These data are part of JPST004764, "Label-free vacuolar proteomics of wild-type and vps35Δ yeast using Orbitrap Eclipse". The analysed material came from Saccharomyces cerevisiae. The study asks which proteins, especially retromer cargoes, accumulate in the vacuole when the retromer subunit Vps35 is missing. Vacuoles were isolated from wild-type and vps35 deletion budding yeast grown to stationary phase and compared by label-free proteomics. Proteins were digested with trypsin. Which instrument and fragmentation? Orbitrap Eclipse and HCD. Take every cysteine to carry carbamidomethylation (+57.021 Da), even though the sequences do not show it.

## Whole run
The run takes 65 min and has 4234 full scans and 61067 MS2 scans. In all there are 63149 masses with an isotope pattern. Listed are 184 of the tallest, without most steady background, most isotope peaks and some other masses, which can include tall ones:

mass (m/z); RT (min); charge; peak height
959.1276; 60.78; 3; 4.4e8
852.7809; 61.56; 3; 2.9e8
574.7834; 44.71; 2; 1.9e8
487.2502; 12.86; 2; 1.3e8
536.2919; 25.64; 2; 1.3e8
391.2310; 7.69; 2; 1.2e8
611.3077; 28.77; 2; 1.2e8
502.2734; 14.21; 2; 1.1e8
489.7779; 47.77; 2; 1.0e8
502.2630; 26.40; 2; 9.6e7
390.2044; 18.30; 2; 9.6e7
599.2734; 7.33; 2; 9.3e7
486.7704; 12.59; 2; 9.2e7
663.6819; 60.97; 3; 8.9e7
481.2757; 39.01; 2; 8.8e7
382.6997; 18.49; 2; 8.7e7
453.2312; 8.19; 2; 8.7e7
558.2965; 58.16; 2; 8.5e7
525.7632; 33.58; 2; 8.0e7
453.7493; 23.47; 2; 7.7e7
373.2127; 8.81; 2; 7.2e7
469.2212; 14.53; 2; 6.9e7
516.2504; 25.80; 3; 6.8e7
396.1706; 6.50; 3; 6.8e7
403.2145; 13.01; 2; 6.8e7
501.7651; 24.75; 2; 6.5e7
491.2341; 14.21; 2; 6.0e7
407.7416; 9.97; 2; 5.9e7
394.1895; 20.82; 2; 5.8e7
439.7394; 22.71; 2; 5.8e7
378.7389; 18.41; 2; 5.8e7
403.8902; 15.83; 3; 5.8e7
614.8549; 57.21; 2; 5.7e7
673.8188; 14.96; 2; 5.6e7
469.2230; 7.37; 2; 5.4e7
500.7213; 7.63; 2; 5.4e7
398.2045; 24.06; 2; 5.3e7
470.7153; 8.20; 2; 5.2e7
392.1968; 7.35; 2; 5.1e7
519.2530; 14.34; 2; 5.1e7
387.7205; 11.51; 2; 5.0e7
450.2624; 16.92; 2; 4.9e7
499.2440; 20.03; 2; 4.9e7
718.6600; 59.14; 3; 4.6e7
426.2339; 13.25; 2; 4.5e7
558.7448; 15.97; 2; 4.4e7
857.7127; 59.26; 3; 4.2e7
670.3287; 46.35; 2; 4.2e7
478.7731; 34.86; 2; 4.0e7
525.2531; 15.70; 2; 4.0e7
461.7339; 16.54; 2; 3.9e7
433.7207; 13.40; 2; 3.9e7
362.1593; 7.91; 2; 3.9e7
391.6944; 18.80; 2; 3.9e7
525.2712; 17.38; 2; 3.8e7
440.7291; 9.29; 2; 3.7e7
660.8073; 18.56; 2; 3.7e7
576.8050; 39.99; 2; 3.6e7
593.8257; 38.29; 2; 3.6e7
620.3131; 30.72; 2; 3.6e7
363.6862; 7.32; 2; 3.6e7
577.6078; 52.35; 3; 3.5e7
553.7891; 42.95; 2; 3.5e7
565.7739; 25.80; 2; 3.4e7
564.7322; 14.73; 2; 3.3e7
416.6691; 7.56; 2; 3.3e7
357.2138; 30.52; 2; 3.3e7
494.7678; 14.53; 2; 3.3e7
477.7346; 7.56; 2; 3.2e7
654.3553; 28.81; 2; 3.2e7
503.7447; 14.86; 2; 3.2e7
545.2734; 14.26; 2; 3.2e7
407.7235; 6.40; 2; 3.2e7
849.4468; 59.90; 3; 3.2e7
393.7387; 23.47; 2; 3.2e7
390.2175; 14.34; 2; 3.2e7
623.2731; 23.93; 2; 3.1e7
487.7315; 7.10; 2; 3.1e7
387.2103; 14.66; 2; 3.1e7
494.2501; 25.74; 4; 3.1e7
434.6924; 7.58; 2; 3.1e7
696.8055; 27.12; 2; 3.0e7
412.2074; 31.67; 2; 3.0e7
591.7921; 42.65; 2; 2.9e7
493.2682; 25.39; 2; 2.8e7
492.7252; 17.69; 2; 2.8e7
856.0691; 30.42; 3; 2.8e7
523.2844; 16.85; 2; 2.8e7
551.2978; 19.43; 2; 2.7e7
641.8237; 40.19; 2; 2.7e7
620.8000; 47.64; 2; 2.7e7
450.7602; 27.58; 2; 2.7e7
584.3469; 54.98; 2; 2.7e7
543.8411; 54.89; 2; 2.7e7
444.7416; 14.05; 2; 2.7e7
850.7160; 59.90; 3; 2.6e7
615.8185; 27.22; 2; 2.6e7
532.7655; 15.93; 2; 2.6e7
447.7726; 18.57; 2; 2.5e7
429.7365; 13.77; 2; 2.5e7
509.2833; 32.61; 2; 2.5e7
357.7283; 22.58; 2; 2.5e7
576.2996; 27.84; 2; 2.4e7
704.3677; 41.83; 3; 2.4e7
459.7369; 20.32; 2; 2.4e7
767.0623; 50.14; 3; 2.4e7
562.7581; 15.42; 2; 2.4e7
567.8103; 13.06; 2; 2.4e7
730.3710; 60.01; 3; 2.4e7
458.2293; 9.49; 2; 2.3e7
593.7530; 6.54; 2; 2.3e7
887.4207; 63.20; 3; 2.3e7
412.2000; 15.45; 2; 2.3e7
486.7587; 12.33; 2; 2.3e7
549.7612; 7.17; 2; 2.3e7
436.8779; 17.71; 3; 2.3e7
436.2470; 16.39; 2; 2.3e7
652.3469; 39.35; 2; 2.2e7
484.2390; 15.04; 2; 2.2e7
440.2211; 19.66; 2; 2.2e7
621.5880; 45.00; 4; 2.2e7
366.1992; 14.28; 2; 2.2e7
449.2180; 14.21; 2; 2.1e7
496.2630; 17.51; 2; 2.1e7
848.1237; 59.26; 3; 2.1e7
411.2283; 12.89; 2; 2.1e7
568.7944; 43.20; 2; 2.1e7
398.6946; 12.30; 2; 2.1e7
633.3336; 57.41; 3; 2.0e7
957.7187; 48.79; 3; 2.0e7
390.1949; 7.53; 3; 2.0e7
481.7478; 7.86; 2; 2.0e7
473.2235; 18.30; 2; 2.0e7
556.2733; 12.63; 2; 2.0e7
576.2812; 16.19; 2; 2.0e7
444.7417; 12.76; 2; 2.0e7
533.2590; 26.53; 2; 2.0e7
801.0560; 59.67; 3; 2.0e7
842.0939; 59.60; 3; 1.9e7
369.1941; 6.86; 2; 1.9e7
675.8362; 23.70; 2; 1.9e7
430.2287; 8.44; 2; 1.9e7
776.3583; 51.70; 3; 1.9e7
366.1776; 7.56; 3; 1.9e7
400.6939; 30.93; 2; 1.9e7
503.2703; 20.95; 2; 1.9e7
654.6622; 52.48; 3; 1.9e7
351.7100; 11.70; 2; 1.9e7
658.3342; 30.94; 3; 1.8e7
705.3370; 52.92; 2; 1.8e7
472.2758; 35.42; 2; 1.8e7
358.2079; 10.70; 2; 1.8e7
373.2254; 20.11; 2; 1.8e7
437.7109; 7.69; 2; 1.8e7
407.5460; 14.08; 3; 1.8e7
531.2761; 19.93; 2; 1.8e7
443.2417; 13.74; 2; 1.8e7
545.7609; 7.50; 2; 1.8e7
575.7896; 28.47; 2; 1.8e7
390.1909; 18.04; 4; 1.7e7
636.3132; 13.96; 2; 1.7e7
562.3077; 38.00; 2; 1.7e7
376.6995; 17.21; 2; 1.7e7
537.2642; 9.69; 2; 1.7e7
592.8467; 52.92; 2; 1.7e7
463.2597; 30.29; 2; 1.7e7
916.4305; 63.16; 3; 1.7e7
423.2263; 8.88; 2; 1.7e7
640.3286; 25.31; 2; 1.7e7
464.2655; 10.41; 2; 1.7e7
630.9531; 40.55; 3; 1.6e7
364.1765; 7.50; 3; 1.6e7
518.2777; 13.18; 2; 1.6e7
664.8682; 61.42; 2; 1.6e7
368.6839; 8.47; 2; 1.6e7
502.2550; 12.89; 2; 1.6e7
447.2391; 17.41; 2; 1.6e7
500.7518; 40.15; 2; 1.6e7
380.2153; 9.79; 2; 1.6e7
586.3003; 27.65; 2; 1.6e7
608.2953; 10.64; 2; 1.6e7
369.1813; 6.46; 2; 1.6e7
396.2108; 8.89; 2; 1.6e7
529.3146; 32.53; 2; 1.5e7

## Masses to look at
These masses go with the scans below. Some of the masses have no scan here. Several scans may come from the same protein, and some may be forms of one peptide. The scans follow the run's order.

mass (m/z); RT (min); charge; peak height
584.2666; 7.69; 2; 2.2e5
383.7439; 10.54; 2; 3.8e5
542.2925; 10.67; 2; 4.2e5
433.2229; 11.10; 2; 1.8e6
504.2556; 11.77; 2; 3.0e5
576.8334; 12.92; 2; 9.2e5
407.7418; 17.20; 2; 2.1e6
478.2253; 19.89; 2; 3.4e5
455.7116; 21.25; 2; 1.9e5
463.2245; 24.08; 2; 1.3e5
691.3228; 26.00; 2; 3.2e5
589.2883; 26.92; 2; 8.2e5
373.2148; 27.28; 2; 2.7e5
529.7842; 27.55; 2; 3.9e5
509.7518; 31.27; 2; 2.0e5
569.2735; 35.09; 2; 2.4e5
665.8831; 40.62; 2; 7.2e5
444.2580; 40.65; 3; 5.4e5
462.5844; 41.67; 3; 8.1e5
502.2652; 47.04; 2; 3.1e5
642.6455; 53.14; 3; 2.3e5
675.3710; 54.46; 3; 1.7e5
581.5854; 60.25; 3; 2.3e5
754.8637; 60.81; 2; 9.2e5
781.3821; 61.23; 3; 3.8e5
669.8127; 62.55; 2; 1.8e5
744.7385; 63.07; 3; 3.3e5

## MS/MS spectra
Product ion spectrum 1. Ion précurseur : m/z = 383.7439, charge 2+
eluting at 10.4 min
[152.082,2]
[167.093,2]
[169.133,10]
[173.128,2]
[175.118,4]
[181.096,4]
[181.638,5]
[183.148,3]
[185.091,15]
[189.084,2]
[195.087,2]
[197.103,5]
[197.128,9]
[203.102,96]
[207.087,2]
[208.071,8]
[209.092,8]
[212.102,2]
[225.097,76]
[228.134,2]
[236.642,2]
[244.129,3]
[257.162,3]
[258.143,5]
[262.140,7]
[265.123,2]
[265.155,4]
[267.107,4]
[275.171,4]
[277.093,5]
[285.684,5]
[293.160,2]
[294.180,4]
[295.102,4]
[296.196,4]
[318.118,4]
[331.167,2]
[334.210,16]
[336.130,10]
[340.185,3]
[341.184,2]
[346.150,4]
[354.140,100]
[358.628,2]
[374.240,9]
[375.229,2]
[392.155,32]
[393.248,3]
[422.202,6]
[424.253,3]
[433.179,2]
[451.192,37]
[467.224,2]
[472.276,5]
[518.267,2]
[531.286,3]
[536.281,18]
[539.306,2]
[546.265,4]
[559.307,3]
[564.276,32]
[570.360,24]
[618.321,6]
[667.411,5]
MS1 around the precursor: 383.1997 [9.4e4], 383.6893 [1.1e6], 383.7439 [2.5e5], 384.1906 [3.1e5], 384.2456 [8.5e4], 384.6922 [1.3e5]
Matched peaks:
169.133,a2
197.128,b2
257.162,y2-H2O
258.143,y2-NH3
275.171,y2
285.684,y5²⁺
294.180,b3
334.210,y6²⁺
374.240,y3
375.229,parent-NH3²⁺
393.248,b4
570.360,y5
667.411,y6
Assignment: VPPVVQK
Estimated probability: 0.35

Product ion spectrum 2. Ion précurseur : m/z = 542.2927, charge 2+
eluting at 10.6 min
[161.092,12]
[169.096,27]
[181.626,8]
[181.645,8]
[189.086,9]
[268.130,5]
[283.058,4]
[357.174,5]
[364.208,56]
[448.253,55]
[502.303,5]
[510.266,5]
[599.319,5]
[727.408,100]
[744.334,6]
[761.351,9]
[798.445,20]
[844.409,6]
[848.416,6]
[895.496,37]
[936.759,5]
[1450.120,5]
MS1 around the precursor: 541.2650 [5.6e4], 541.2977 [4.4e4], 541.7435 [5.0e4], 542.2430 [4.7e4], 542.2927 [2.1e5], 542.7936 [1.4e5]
Matched peaks:
161.092,a2
169.096,internal PA
189.086,b2
268.130,b3-H2O
357.174,b4
364.208,y6²⁺
448.253,y8²⁺
502.303,y4
727.408,y6
798.445,y7
895.496,y8
Assignment: STPAPQNQIK
Estimated probability: 0.85

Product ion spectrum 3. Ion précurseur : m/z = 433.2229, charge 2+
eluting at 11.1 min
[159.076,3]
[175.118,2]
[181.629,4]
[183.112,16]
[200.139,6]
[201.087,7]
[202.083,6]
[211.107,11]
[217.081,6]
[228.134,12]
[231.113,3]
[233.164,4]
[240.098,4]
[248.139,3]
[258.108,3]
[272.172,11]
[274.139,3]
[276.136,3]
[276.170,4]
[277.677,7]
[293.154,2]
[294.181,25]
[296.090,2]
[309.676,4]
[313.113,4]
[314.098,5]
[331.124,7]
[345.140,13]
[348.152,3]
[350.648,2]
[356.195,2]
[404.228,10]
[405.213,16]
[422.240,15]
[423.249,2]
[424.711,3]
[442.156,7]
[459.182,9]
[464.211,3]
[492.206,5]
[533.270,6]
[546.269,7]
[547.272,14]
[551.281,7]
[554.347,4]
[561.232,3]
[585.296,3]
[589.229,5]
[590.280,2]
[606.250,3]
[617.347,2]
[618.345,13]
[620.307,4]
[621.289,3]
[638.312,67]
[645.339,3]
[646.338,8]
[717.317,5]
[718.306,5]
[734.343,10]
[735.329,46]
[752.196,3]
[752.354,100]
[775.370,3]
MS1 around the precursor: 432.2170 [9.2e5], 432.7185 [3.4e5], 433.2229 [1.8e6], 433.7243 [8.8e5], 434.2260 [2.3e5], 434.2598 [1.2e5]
Matched peaks:
200.139,a2
202.083,internal NS
211.107,b2-NH3
217.081,internal SE
228.134,b2
240.098,internal EQ-H2O
248.139,internal QF-CO
258.108,internal EQ
276.136,internal QF
276.170,y2-H2O
294.181,y2
313.113,internal NSE-H2O
331.124,internal NSE
345.140,internal SEQ
404.228,y3-H2O
405.213,y3-NH3
422.240,y3
424.711,parent-NH3²⁺
459.182,internal NSEQ
492.206,internal SEQF
533.270,y4-H2O
551.281,y4
620.307,y5-H2O
621.289,y5-NH3
638.312,y5
734.343,y6-H2O
735.329,y6-NH3
752.354,y6
Assignment: INSEQFK
Estimated probability: 0.99

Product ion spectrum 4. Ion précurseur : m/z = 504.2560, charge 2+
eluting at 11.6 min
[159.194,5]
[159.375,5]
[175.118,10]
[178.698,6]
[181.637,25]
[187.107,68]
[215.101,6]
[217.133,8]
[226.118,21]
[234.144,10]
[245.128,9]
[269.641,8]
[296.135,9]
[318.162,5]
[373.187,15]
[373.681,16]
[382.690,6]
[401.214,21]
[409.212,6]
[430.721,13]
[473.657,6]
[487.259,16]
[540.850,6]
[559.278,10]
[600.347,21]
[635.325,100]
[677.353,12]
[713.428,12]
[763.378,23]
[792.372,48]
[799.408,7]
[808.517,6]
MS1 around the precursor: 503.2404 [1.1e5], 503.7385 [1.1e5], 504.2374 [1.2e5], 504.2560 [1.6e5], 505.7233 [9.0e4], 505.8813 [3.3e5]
Matched peaks:
175.118,y1
217.133,a2
226.118,internal PQ
245.128,b2
269.641,y4²⁺
318.162,y5²⁺
373.187,b3
373.681,y6-NH3²⁺
401.214,y3
430.721,y7²⁺
635.325,y5
763.378,y6
Assignment: FPQPHPER
Estimated probability: 0.99

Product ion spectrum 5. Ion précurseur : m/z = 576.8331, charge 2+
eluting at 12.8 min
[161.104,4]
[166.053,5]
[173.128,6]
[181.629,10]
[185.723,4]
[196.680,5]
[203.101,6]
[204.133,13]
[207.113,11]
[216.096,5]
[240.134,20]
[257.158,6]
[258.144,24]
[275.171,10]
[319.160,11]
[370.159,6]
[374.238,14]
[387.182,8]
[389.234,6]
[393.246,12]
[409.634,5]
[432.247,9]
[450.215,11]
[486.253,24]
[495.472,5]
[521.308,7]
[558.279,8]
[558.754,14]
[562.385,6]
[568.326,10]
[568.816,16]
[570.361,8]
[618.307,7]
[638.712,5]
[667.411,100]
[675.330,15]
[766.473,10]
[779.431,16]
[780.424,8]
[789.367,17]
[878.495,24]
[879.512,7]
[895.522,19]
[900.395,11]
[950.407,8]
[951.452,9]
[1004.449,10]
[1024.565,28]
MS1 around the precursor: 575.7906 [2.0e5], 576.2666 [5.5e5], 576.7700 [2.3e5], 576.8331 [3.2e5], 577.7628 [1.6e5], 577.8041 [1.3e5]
Matched peaks:
240.134,b2-H2O
257.158,y2-H2O
258.144,b2
275.171,y2
370.159,b3-NH3
374.238,y3
387.182,b3
393.246,internal VPPV
486.253,b4
521.308,internal PPVVQ
568.326,parent-NH3²⁺
570.361,y5
667.411,y6
766.473,y7
779.431,b7
878.495,b8
895.522,y8
1024.565,y9
Assignment: KEEVPPVVQK
Estimated probability: 0.99

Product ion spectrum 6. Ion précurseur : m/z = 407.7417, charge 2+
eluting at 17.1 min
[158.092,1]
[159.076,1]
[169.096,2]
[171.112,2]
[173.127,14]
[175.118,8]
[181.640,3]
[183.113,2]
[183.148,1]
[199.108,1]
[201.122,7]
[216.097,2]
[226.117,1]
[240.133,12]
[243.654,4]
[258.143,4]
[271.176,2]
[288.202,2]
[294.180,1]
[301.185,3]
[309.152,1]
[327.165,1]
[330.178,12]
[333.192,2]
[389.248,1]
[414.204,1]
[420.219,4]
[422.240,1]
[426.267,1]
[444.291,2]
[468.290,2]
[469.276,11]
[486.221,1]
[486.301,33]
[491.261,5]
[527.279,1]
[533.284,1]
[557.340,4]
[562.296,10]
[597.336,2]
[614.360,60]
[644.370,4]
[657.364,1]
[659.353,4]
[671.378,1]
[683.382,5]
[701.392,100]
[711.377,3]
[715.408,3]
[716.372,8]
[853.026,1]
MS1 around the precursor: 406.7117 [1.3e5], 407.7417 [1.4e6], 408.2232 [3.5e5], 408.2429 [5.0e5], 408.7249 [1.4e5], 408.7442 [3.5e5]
Matched peaks:
158.092,y1-NH3
169.096,internal AP
171.112,internal PT-CO
173.127,a2
175.118,y1
183.113,b2-H2O
199.108,internal PT
201.122,b2
216.097,internal SGA
226.117,internal GAP
240.133,b3-H2O
243.654,y4²⁺
258.143,b3
271.176,y2-NH3
288.202,y2
327.165,internal GAPT
389.248,y3
468.290,y4-H2O
469.276,y4-NH3
486.301,y4
527.279,b6
557.340,y5
597.336,y6-NH3
614.360,y6
683.382,y7-H2O
701.392,y7
Assignment: ISGAPTLR
Estimated probability: 0.99

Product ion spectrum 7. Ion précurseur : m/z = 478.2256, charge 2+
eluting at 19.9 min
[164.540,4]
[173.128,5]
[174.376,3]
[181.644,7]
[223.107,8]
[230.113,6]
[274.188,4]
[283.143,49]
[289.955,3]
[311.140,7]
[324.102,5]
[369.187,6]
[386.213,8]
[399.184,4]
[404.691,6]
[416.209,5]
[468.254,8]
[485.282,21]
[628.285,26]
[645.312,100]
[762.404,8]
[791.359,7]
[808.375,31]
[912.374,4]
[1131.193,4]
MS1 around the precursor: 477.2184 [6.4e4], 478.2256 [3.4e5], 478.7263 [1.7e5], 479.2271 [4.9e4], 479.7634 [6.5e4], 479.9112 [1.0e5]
Matched peaks:
230.113,y2
283.143,a2
311.140,b2
324.102,internal YC
369.187,y3-NH3
386.213,y3
404.691,y6²⁺
416.209,internal CVR
468.254,y4-NH3
485.282,y4
628.285,y5-NH3
645.312,y5
808.375,y6
Assignment: FYCVRPN
Estimated probability: 0.99

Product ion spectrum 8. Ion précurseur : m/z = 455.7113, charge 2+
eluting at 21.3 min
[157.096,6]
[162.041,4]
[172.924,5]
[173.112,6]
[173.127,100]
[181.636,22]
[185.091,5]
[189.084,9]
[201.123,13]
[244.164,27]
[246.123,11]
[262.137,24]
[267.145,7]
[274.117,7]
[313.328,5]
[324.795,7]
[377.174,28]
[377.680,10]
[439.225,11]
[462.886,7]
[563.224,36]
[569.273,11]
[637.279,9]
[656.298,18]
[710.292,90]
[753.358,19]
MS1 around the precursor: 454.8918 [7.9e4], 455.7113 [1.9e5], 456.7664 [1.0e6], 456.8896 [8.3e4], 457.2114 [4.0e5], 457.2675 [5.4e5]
Matched peaks:
173.127,a2
201.123,b2
262.137,y2
563.224,y5
710.292,y6
Assignment: SLFGEDDK
Estimated probability: 0.98

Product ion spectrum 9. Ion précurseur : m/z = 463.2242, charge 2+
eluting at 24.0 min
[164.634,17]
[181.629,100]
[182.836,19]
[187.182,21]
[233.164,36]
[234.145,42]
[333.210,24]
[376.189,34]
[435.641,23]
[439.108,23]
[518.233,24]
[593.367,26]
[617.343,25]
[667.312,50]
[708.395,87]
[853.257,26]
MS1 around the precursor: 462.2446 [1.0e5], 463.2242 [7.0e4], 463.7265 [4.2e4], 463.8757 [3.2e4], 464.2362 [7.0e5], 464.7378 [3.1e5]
Matched peaks:
234.145,y2
333.210,y3
376.189,internal DFL
593.367,y5
708.395,y6
Assignment: GCDFLVSK
Estimated probability: 0.99

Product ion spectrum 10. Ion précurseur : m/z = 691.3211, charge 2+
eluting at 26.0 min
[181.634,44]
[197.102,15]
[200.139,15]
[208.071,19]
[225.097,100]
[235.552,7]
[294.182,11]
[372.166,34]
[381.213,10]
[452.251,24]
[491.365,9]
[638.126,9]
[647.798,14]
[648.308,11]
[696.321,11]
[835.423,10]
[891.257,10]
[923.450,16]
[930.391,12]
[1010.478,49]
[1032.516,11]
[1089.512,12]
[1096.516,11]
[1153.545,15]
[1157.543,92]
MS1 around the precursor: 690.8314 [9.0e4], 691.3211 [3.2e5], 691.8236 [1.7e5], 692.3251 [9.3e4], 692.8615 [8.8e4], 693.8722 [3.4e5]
Matched peaks:
197.102,a2
225.097,b2
294.182,y2
372.166,b3
381.213,y3
452.251,y4
647.798,y11²⁺
696.321,y6
923.450,y8
930.391,b8
1010.478,y9
1157.543,y10
Assignment: SHFSNLEDASFK
Estimated probability: 0.99

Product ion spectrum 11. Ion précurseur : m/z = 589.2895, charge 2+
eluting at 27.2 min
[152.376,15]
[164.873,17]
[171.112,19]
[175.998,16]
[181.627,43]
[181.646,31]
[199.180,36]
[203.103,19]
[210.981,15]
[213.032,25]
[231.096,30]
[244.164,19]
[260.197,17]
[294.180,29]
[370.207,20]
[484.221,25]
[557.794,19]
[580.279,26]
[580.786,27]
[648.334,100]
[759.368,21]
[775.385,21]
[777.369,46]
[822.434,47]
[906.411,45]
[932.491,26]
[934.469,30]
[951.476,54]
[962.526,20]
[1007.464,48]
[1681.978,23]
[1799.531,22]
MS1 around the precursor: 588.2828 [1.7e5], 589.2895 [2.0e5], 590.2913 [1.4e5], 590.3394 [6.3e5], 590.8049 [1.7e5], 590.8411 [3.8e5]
Matched peaks:
171.112,b2
244.164,a3
294.180,y2
580.279,parent-H2O²⁺
580.786,parent-H2O²⁺ M+1
648.334,y6
759.368,y7-H2O
777.369,y7
906.411,y8
1007.464,y9
Assignment: GLTEEPAADFK
Estimated probability: 0.99

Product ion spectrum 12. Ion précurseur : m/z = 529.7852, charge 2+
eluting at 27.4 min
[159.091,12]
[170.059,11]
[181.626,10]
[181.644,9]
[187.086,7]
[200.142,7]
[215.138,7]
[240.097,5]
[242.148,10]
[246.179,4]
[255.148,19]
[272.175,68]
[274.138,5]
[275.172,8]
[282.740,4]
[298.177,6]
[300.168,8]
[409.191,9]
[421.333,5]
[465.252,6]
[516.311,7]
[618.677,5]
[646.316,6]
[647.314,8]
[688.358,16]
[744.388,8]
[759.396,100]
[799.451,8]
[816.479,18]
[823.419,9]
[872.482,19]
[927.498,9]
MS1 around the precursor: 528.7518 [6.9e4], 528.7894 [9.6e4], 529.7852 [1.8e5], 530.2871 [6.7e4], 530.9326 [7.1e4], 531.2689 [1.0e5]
Matched peaks:
159.091,imm. W
242.148,internal IQ
272.175,a2
275.172,y3
300.168,b2
516.311,y5
688.358,y7
759.396,y8
872.482,y9
Assignment: WIAGDIQGAK
Estimated probability: 0.99

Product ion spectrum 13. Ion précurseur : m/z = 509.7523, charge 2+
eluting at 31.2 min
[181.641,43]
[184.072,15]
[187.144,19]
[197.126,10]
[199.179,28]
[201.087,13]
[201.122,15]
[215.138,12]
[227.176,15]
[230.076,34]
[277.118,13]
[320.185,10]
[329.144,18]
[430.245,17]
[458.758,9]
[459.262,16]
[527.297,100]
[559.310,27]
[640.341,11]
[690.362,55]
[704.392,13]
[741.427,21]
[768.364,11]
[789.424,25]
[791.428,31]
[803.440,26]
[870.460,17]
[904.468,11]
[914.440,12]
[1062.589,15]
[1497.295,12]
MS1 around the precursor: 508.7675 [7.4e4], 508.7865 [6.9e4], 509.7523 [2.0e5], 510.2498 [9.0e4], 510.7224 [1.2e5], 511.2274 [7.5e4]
Matched peaks:
230.076,b2
329.144,b3
430.245,y3
527.297,y4
690.362,y5
789.424,y6
904.468,y7
Assignment: NDVYPPWK
Estimated probability: 0.99

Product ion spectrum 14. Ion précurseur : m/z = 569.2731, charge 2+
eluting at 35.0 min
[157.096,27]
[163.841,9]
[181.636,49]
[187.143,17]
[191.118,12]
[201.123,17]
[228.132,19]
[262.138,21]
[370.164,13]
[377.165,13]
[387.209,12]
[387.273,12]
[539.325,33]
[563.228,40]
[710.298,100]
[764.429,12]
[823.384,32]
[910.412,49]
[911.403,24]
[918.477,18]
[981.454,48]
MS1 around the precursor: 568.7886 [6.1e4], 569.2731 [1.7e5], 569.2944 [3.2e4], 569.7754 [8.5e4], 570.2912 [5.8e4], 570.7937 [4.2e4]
Against scan 8, this peptide measures about 227.12 Da heavier. Shared peaks include scan 8's y2, y5 and y6.
Matched peaks:
157.096,b2
201.123,internal SL
228.132,b3
262.138,y2
377.165,y3
563.228,y5
710.298,y6
823.384,y7
910.412,y8
981.454,y9
Assignment: GVASLFGEDDK
Estimated probability: 0.99

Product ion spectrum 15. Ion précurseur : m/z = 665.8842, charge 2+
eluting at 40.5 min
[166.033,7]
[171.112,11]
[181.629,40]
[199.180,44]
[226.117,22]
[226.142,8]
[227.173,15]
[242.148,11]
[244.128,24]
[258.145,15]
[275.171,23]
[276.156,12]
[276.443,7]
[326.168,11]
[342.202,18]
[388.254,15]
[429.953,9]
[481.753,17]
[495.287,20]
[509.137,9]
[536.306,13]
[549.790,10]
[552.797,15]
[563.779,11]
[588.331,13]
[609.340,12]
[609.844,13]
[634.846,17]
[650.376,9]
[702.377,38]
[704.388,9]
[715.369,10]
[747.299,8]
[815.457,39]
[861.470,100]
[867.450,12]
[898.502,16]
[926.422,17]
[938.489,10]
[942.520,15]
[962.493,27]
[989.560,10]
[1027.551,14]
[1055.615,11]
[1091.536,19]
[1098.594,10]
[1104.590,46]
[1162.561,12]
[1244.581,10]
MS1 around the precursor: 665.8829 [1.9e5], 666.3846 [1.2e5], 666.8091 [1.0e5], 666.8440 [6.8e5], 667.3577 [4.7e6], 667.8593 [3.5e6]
Matched peaks:
199.180,a2
227.173,b2
244.128,internal DK
258.145,y2-H2O
275.171,b5-H2O²⁺
276.156,y2
326.168,internal PDI
342.202,b3
495.287,y8²⁺
536.306,y4
552.797,y9²⁺
609.340,y10²⁺
609.844,y10²⁺ M+1
861.470,y7
942.520,b8
989.560,y8
1055.615,b9
1104.590,y9
Assignment: LLDKPDIFLEK
Estimated probability: 0.99

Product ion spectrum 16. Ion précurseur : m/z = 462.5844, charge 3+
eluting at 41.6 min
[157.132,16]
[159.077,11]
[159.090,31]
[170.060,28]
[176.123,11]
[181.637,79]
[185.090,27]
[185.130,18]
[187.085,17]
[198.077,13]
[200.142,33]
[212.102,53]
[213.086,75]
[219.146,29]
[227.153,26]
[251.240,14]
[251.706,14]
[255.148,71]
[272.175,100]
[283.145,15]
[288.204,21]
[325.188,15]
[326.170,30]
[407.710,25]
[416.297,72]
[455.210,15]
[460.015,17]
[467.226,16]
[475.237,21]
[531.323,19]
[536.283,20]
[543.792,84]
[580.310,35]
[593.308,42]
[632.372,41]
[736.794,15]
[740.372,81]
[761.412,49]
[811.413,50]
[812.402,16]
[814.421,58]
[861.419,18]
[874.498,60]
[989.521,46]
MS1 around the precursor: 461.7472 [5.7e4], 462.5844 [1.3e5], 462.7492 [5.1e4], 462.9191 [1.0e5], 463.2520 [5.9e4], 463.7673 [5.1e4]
Matched peaks:
159.090,imm. W
200.142,y3-NH3²⁺
272.175,a2
326.170,internal LPD
416.297,y3
455.210,internal PDLE
531.323,y4
543.792,y9²⁺
632.372,y5
761.412,y6
874.498,y7
989.521,y8
Assignment: WLPDLETDIRK
Estimated probability: 0.99

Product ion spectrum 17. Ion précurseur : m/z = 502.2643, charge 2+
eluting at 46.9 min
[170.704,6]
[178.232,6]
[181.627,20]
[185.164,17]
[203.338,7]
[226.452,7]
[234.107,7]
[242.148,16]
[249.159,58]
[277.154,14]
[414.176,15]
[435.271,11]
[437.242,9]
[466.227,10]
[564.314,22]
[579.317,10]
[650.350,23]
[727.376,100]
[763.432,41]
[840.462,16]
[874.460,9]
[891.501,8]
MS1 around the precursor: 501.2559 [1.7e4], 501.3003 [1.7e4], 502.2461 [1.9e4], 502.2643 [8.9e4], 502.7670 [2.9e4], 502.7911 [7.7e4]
Matched peaks:
249.159,a2
277.154,b2
435.271,y3
564.314,y4
727.376,y5
840.462,y6
Assignment: YLYEFLR
Estimated probability: 0.99

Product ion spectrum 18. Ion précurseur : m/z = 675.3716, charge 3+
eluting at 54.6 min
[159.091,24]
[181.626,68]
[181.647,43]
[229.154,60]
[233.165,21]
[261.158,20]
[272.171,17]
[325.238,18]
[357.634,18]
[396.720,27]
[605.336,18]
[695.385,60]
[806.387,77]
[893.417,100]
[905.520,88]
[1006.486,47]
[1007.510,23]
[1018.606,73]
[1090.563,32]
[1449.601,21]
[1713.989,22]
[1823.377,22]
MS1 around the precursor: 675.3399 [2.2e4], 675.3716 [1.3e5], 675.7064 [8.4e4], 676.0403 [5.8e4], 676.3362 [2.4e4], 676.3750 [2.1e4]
Matched peaks:
396.720,b7²⁺
695.385,b6
806.387,y8
893.417,y9
905.520,b8
1018.606,b9
Assignment: VFHPTLPIIISGSEDGTLK
Estimated probability: 0.90

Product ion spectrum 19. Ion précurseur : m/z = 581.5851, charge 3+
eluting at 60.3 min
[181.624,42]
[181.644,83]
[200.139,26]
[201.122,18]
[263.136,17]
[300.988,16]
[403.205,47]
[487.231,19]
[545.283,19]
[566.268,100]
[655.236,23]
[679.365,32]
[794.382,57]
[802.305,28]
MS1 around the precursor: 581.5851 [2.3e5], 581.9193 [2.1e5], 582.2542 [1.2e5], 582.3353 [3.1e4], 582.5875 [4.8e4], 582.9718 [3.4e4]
Matched peaks:
403.205,y3
566.268,y4
655.236,b5
794.382,y6
802.305,b6
Assignment: YFDNDFFDLYNNR
Estimated probability: 0.99

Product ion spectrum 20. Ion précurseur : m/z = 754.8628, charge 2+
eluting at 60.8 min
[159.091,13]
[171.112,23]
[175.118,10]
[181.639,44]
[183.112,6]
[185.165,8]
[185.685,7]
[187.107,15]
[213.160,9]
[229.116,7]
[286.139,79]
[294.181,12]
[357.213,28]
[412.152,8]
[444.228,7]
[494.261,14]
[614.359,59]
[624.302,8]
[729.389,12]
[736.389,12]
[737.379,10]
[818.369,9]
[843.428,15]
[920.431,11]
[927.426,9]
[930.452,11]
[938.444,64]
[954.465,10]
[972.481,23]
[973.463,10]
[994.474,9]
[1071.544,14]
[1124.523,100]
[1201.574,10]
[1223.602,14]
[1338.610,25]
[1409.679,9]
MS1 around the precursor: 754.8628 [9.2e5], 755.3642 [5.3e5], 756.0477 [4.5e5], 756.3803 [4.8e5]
Matched peaks:
159.091,imm. W
171.112,b2
229.116,internal DL
286.139,b3
294.181,y2
494.261,y4
736.389,y6
920.431,y8-H2O
938.444,y8
1124.523,y9
1223.602,y10
1338.610,y11
1409.679,y12
Assignment: VADVWSDLEAEFK
Estimated probability: 0.99

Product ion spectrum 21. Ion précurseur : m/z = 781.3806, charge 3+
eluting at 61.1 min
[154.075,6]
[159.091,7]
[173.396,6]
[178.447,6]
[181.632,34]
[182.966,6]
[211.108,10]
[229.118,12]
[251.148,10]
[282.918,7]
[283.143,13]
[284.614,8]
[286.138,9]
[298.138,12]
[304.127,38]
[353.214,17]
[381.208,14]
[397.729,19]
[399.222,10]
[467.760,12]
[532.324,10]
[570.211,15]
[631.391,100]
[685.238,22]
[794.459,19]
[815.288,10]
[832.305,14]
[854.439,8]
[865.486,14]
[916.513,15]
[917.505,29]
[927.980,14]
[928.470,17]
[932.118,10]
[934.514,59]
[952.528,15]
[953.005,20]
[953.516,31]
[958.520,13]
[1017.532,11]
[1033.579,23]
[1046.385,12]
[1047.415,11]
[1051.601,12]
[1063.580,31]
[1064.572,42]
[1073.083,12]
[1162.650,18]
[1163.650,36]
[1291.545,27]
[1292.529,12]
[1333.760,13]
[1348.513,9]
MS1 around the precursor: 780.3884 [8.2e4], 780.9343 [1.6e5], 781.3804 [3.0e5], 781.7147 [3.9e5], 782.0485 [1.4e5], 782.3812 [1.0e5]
Matched peaks:
229.118,y2-NH3
251.148,b2
397.729,b7²⁺
467.760,b9-H2O²⁺
532.324,b5
570.211,internal PNEND
631.391,b6
685.238,internal PNENDD
794.459,b7
865.486,b8
934.514,b9-H2O
952.528,b9
1033.579,b10-H2O
1051.601,b10
1291.545,y11
Assignment: HLPALVYASVPNENDDFVDNL
Estimated probability: 0.90

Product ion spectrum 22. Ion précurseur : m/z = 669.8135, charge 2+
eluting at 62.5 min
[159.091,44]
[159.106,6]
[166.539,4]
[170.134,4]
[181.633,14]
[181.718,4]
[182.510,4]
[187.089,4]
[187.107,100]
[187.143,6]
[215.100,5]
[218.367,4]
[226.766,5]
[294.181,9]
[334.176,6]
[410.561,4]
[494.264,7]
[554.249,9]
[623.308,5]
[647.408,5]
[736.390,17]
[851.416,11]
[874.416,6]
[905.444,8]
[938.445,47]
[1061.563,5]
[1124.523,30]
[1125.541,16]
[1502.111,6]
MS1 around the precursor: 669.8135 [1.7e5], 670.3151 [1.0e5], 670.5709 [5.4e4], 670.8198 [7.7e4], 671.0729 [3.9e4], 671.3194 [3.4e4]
Relative to scan 20, this peptide measures about 170.10 Da lighter. The peaks in common include that scan's y2, y4, y6, y8 and y9.
Matched peaks:
159.091,imm. W
187.107,a2
215.100,b2
294.181,y2
494.264,y4
554.249,y9-NH3²⁺
623.308,y5
736.390,y6
851.416,y7
938.445,y8
1124.523,y9
Assignment: DVWSDLEAEFK
Estimated probability: 0.99

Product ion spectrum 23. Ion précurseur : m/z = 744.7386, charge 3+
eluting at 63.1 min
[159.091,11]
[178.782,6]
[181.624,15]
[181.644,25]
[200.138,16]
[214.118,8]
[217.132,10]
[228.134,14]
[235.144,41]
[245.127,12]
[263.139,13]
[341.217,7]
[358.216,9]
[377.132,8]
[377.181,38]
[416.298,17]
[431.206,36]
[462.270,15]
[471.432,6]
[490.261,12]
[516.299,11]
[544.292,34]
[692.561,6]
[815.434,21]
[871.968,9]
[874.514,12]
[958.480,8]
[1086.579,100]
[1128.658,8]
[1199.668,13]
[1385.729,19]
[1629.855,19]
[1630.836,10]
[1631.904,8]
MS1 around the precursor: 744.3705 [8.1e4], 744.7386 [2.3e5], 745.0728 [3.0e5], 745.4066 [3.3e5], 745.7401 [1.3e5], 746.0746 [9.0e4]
Matched peaks:
159.091,imm. W
200.138,y3-NH3²⁺
214.118,internal VN
228.134,internal NI
235.144,a2
245.127,b2-H2O
263.139,b2
341.217,internal NIL
377.181,b3
416.298,y3
431.206,internal PFW
462.270,a4
490.261,b4
544.292,internal LPFW
815.434,y13²⁺
871.968,y14²⁺
874.514,y7
1086.579,y9
1199.668,y10
1385.729,y11
1629.855,y13
Assignment: YVNILPFWLPDLETDIRK
Estimated probability: 0.99

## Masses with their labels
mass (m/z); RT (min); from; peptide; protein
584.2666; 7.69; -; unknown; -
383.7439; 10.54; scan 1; VPPVVQK (only a guess); SCS2, if the peptide is right
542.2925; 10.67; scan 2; STPAPQNQIK; SCS2
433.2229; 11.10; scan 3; INSEQFK; VTC3
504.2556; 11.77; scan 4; FPQPHPER; ERG7
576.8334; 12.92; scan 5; KEEVPPVVQK; SCS2
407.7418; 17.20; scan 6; ISGAPTLR; VTC3
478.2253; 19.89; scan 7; FYCVRPN; SCS2
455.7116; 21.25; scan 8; SLFGEDDK; VTC3
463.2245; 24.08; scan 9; GCDFLVSK; ERG7
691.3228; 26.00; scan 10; SHFSNLEDASFK; VTC3
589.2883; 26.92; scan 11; GLTEEPAADFK; SCS2
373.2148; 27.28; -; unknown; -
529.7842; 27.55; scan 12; WIAGDIQGAK; SEC27
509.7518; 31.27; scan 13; NDVYPPWK; VTC3
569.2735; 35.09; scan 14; GVASLFGEDDK; VTC3
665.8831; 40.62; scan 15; LLDKPDIFLEK; VTC3
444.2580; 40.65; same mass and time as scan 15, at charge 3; LLDKPDIFLEK; VTC3
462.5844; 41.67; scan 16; WLPDLETDIRK; VTC3
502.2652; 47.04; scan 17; YLYEFLR; VTC3
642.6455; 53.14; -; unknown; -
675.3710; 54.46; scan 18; VFHPTLPIIISGSEDGTLK; SEC27
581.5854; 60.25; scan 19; YFDNDFFDLYNNR; VTC3
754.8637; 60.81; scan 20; VADVWSDLEAEFK; SCS2
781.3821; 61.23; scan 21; HLPALVYASVPNENDDFVDNL; VTC3
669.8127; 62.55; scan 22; DVWSDLEAEFK; SCS2
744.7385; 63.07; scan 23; YVNILPFWLPDLETDIRK; VTC3

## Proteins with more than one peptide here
- Scans 2, 5, 7, 11, 20 and 22: 6 peptides of Vesicle-associated membrane protein-associated protein SCS2 (SCS2, P40075). These scans cover residues 46-52, 70-80, 101-113, 181-190 and 203-212 of its 244 residues. Scan 1 may belong here too.
- Scans 3, 6, 8, 10, 13, 14, 15, 16, 17, 19, 21 and 23: 12 peptides of Vacuolar transporter chaperone 3 complex subunit 3 (VTC3, Q02725). These scans cover residues 9-16, 94-100, 169-175, 195-206, 227-247, 300-312, 316-323, 330-340 and 531-559 of its 835 residues.
- Scans 4 and 9: 2 peptides of Lanosterol synthase ERG7 (ERG7, P38604). These scans cover residues 57-64 and 618-625 of its 731 residues.
- Scans 12 and 18: 2 peptides of Coatomer subunit beta' (SEC27, P41811). These scans cover residues 235-253 and 747-756 of its 889 residues.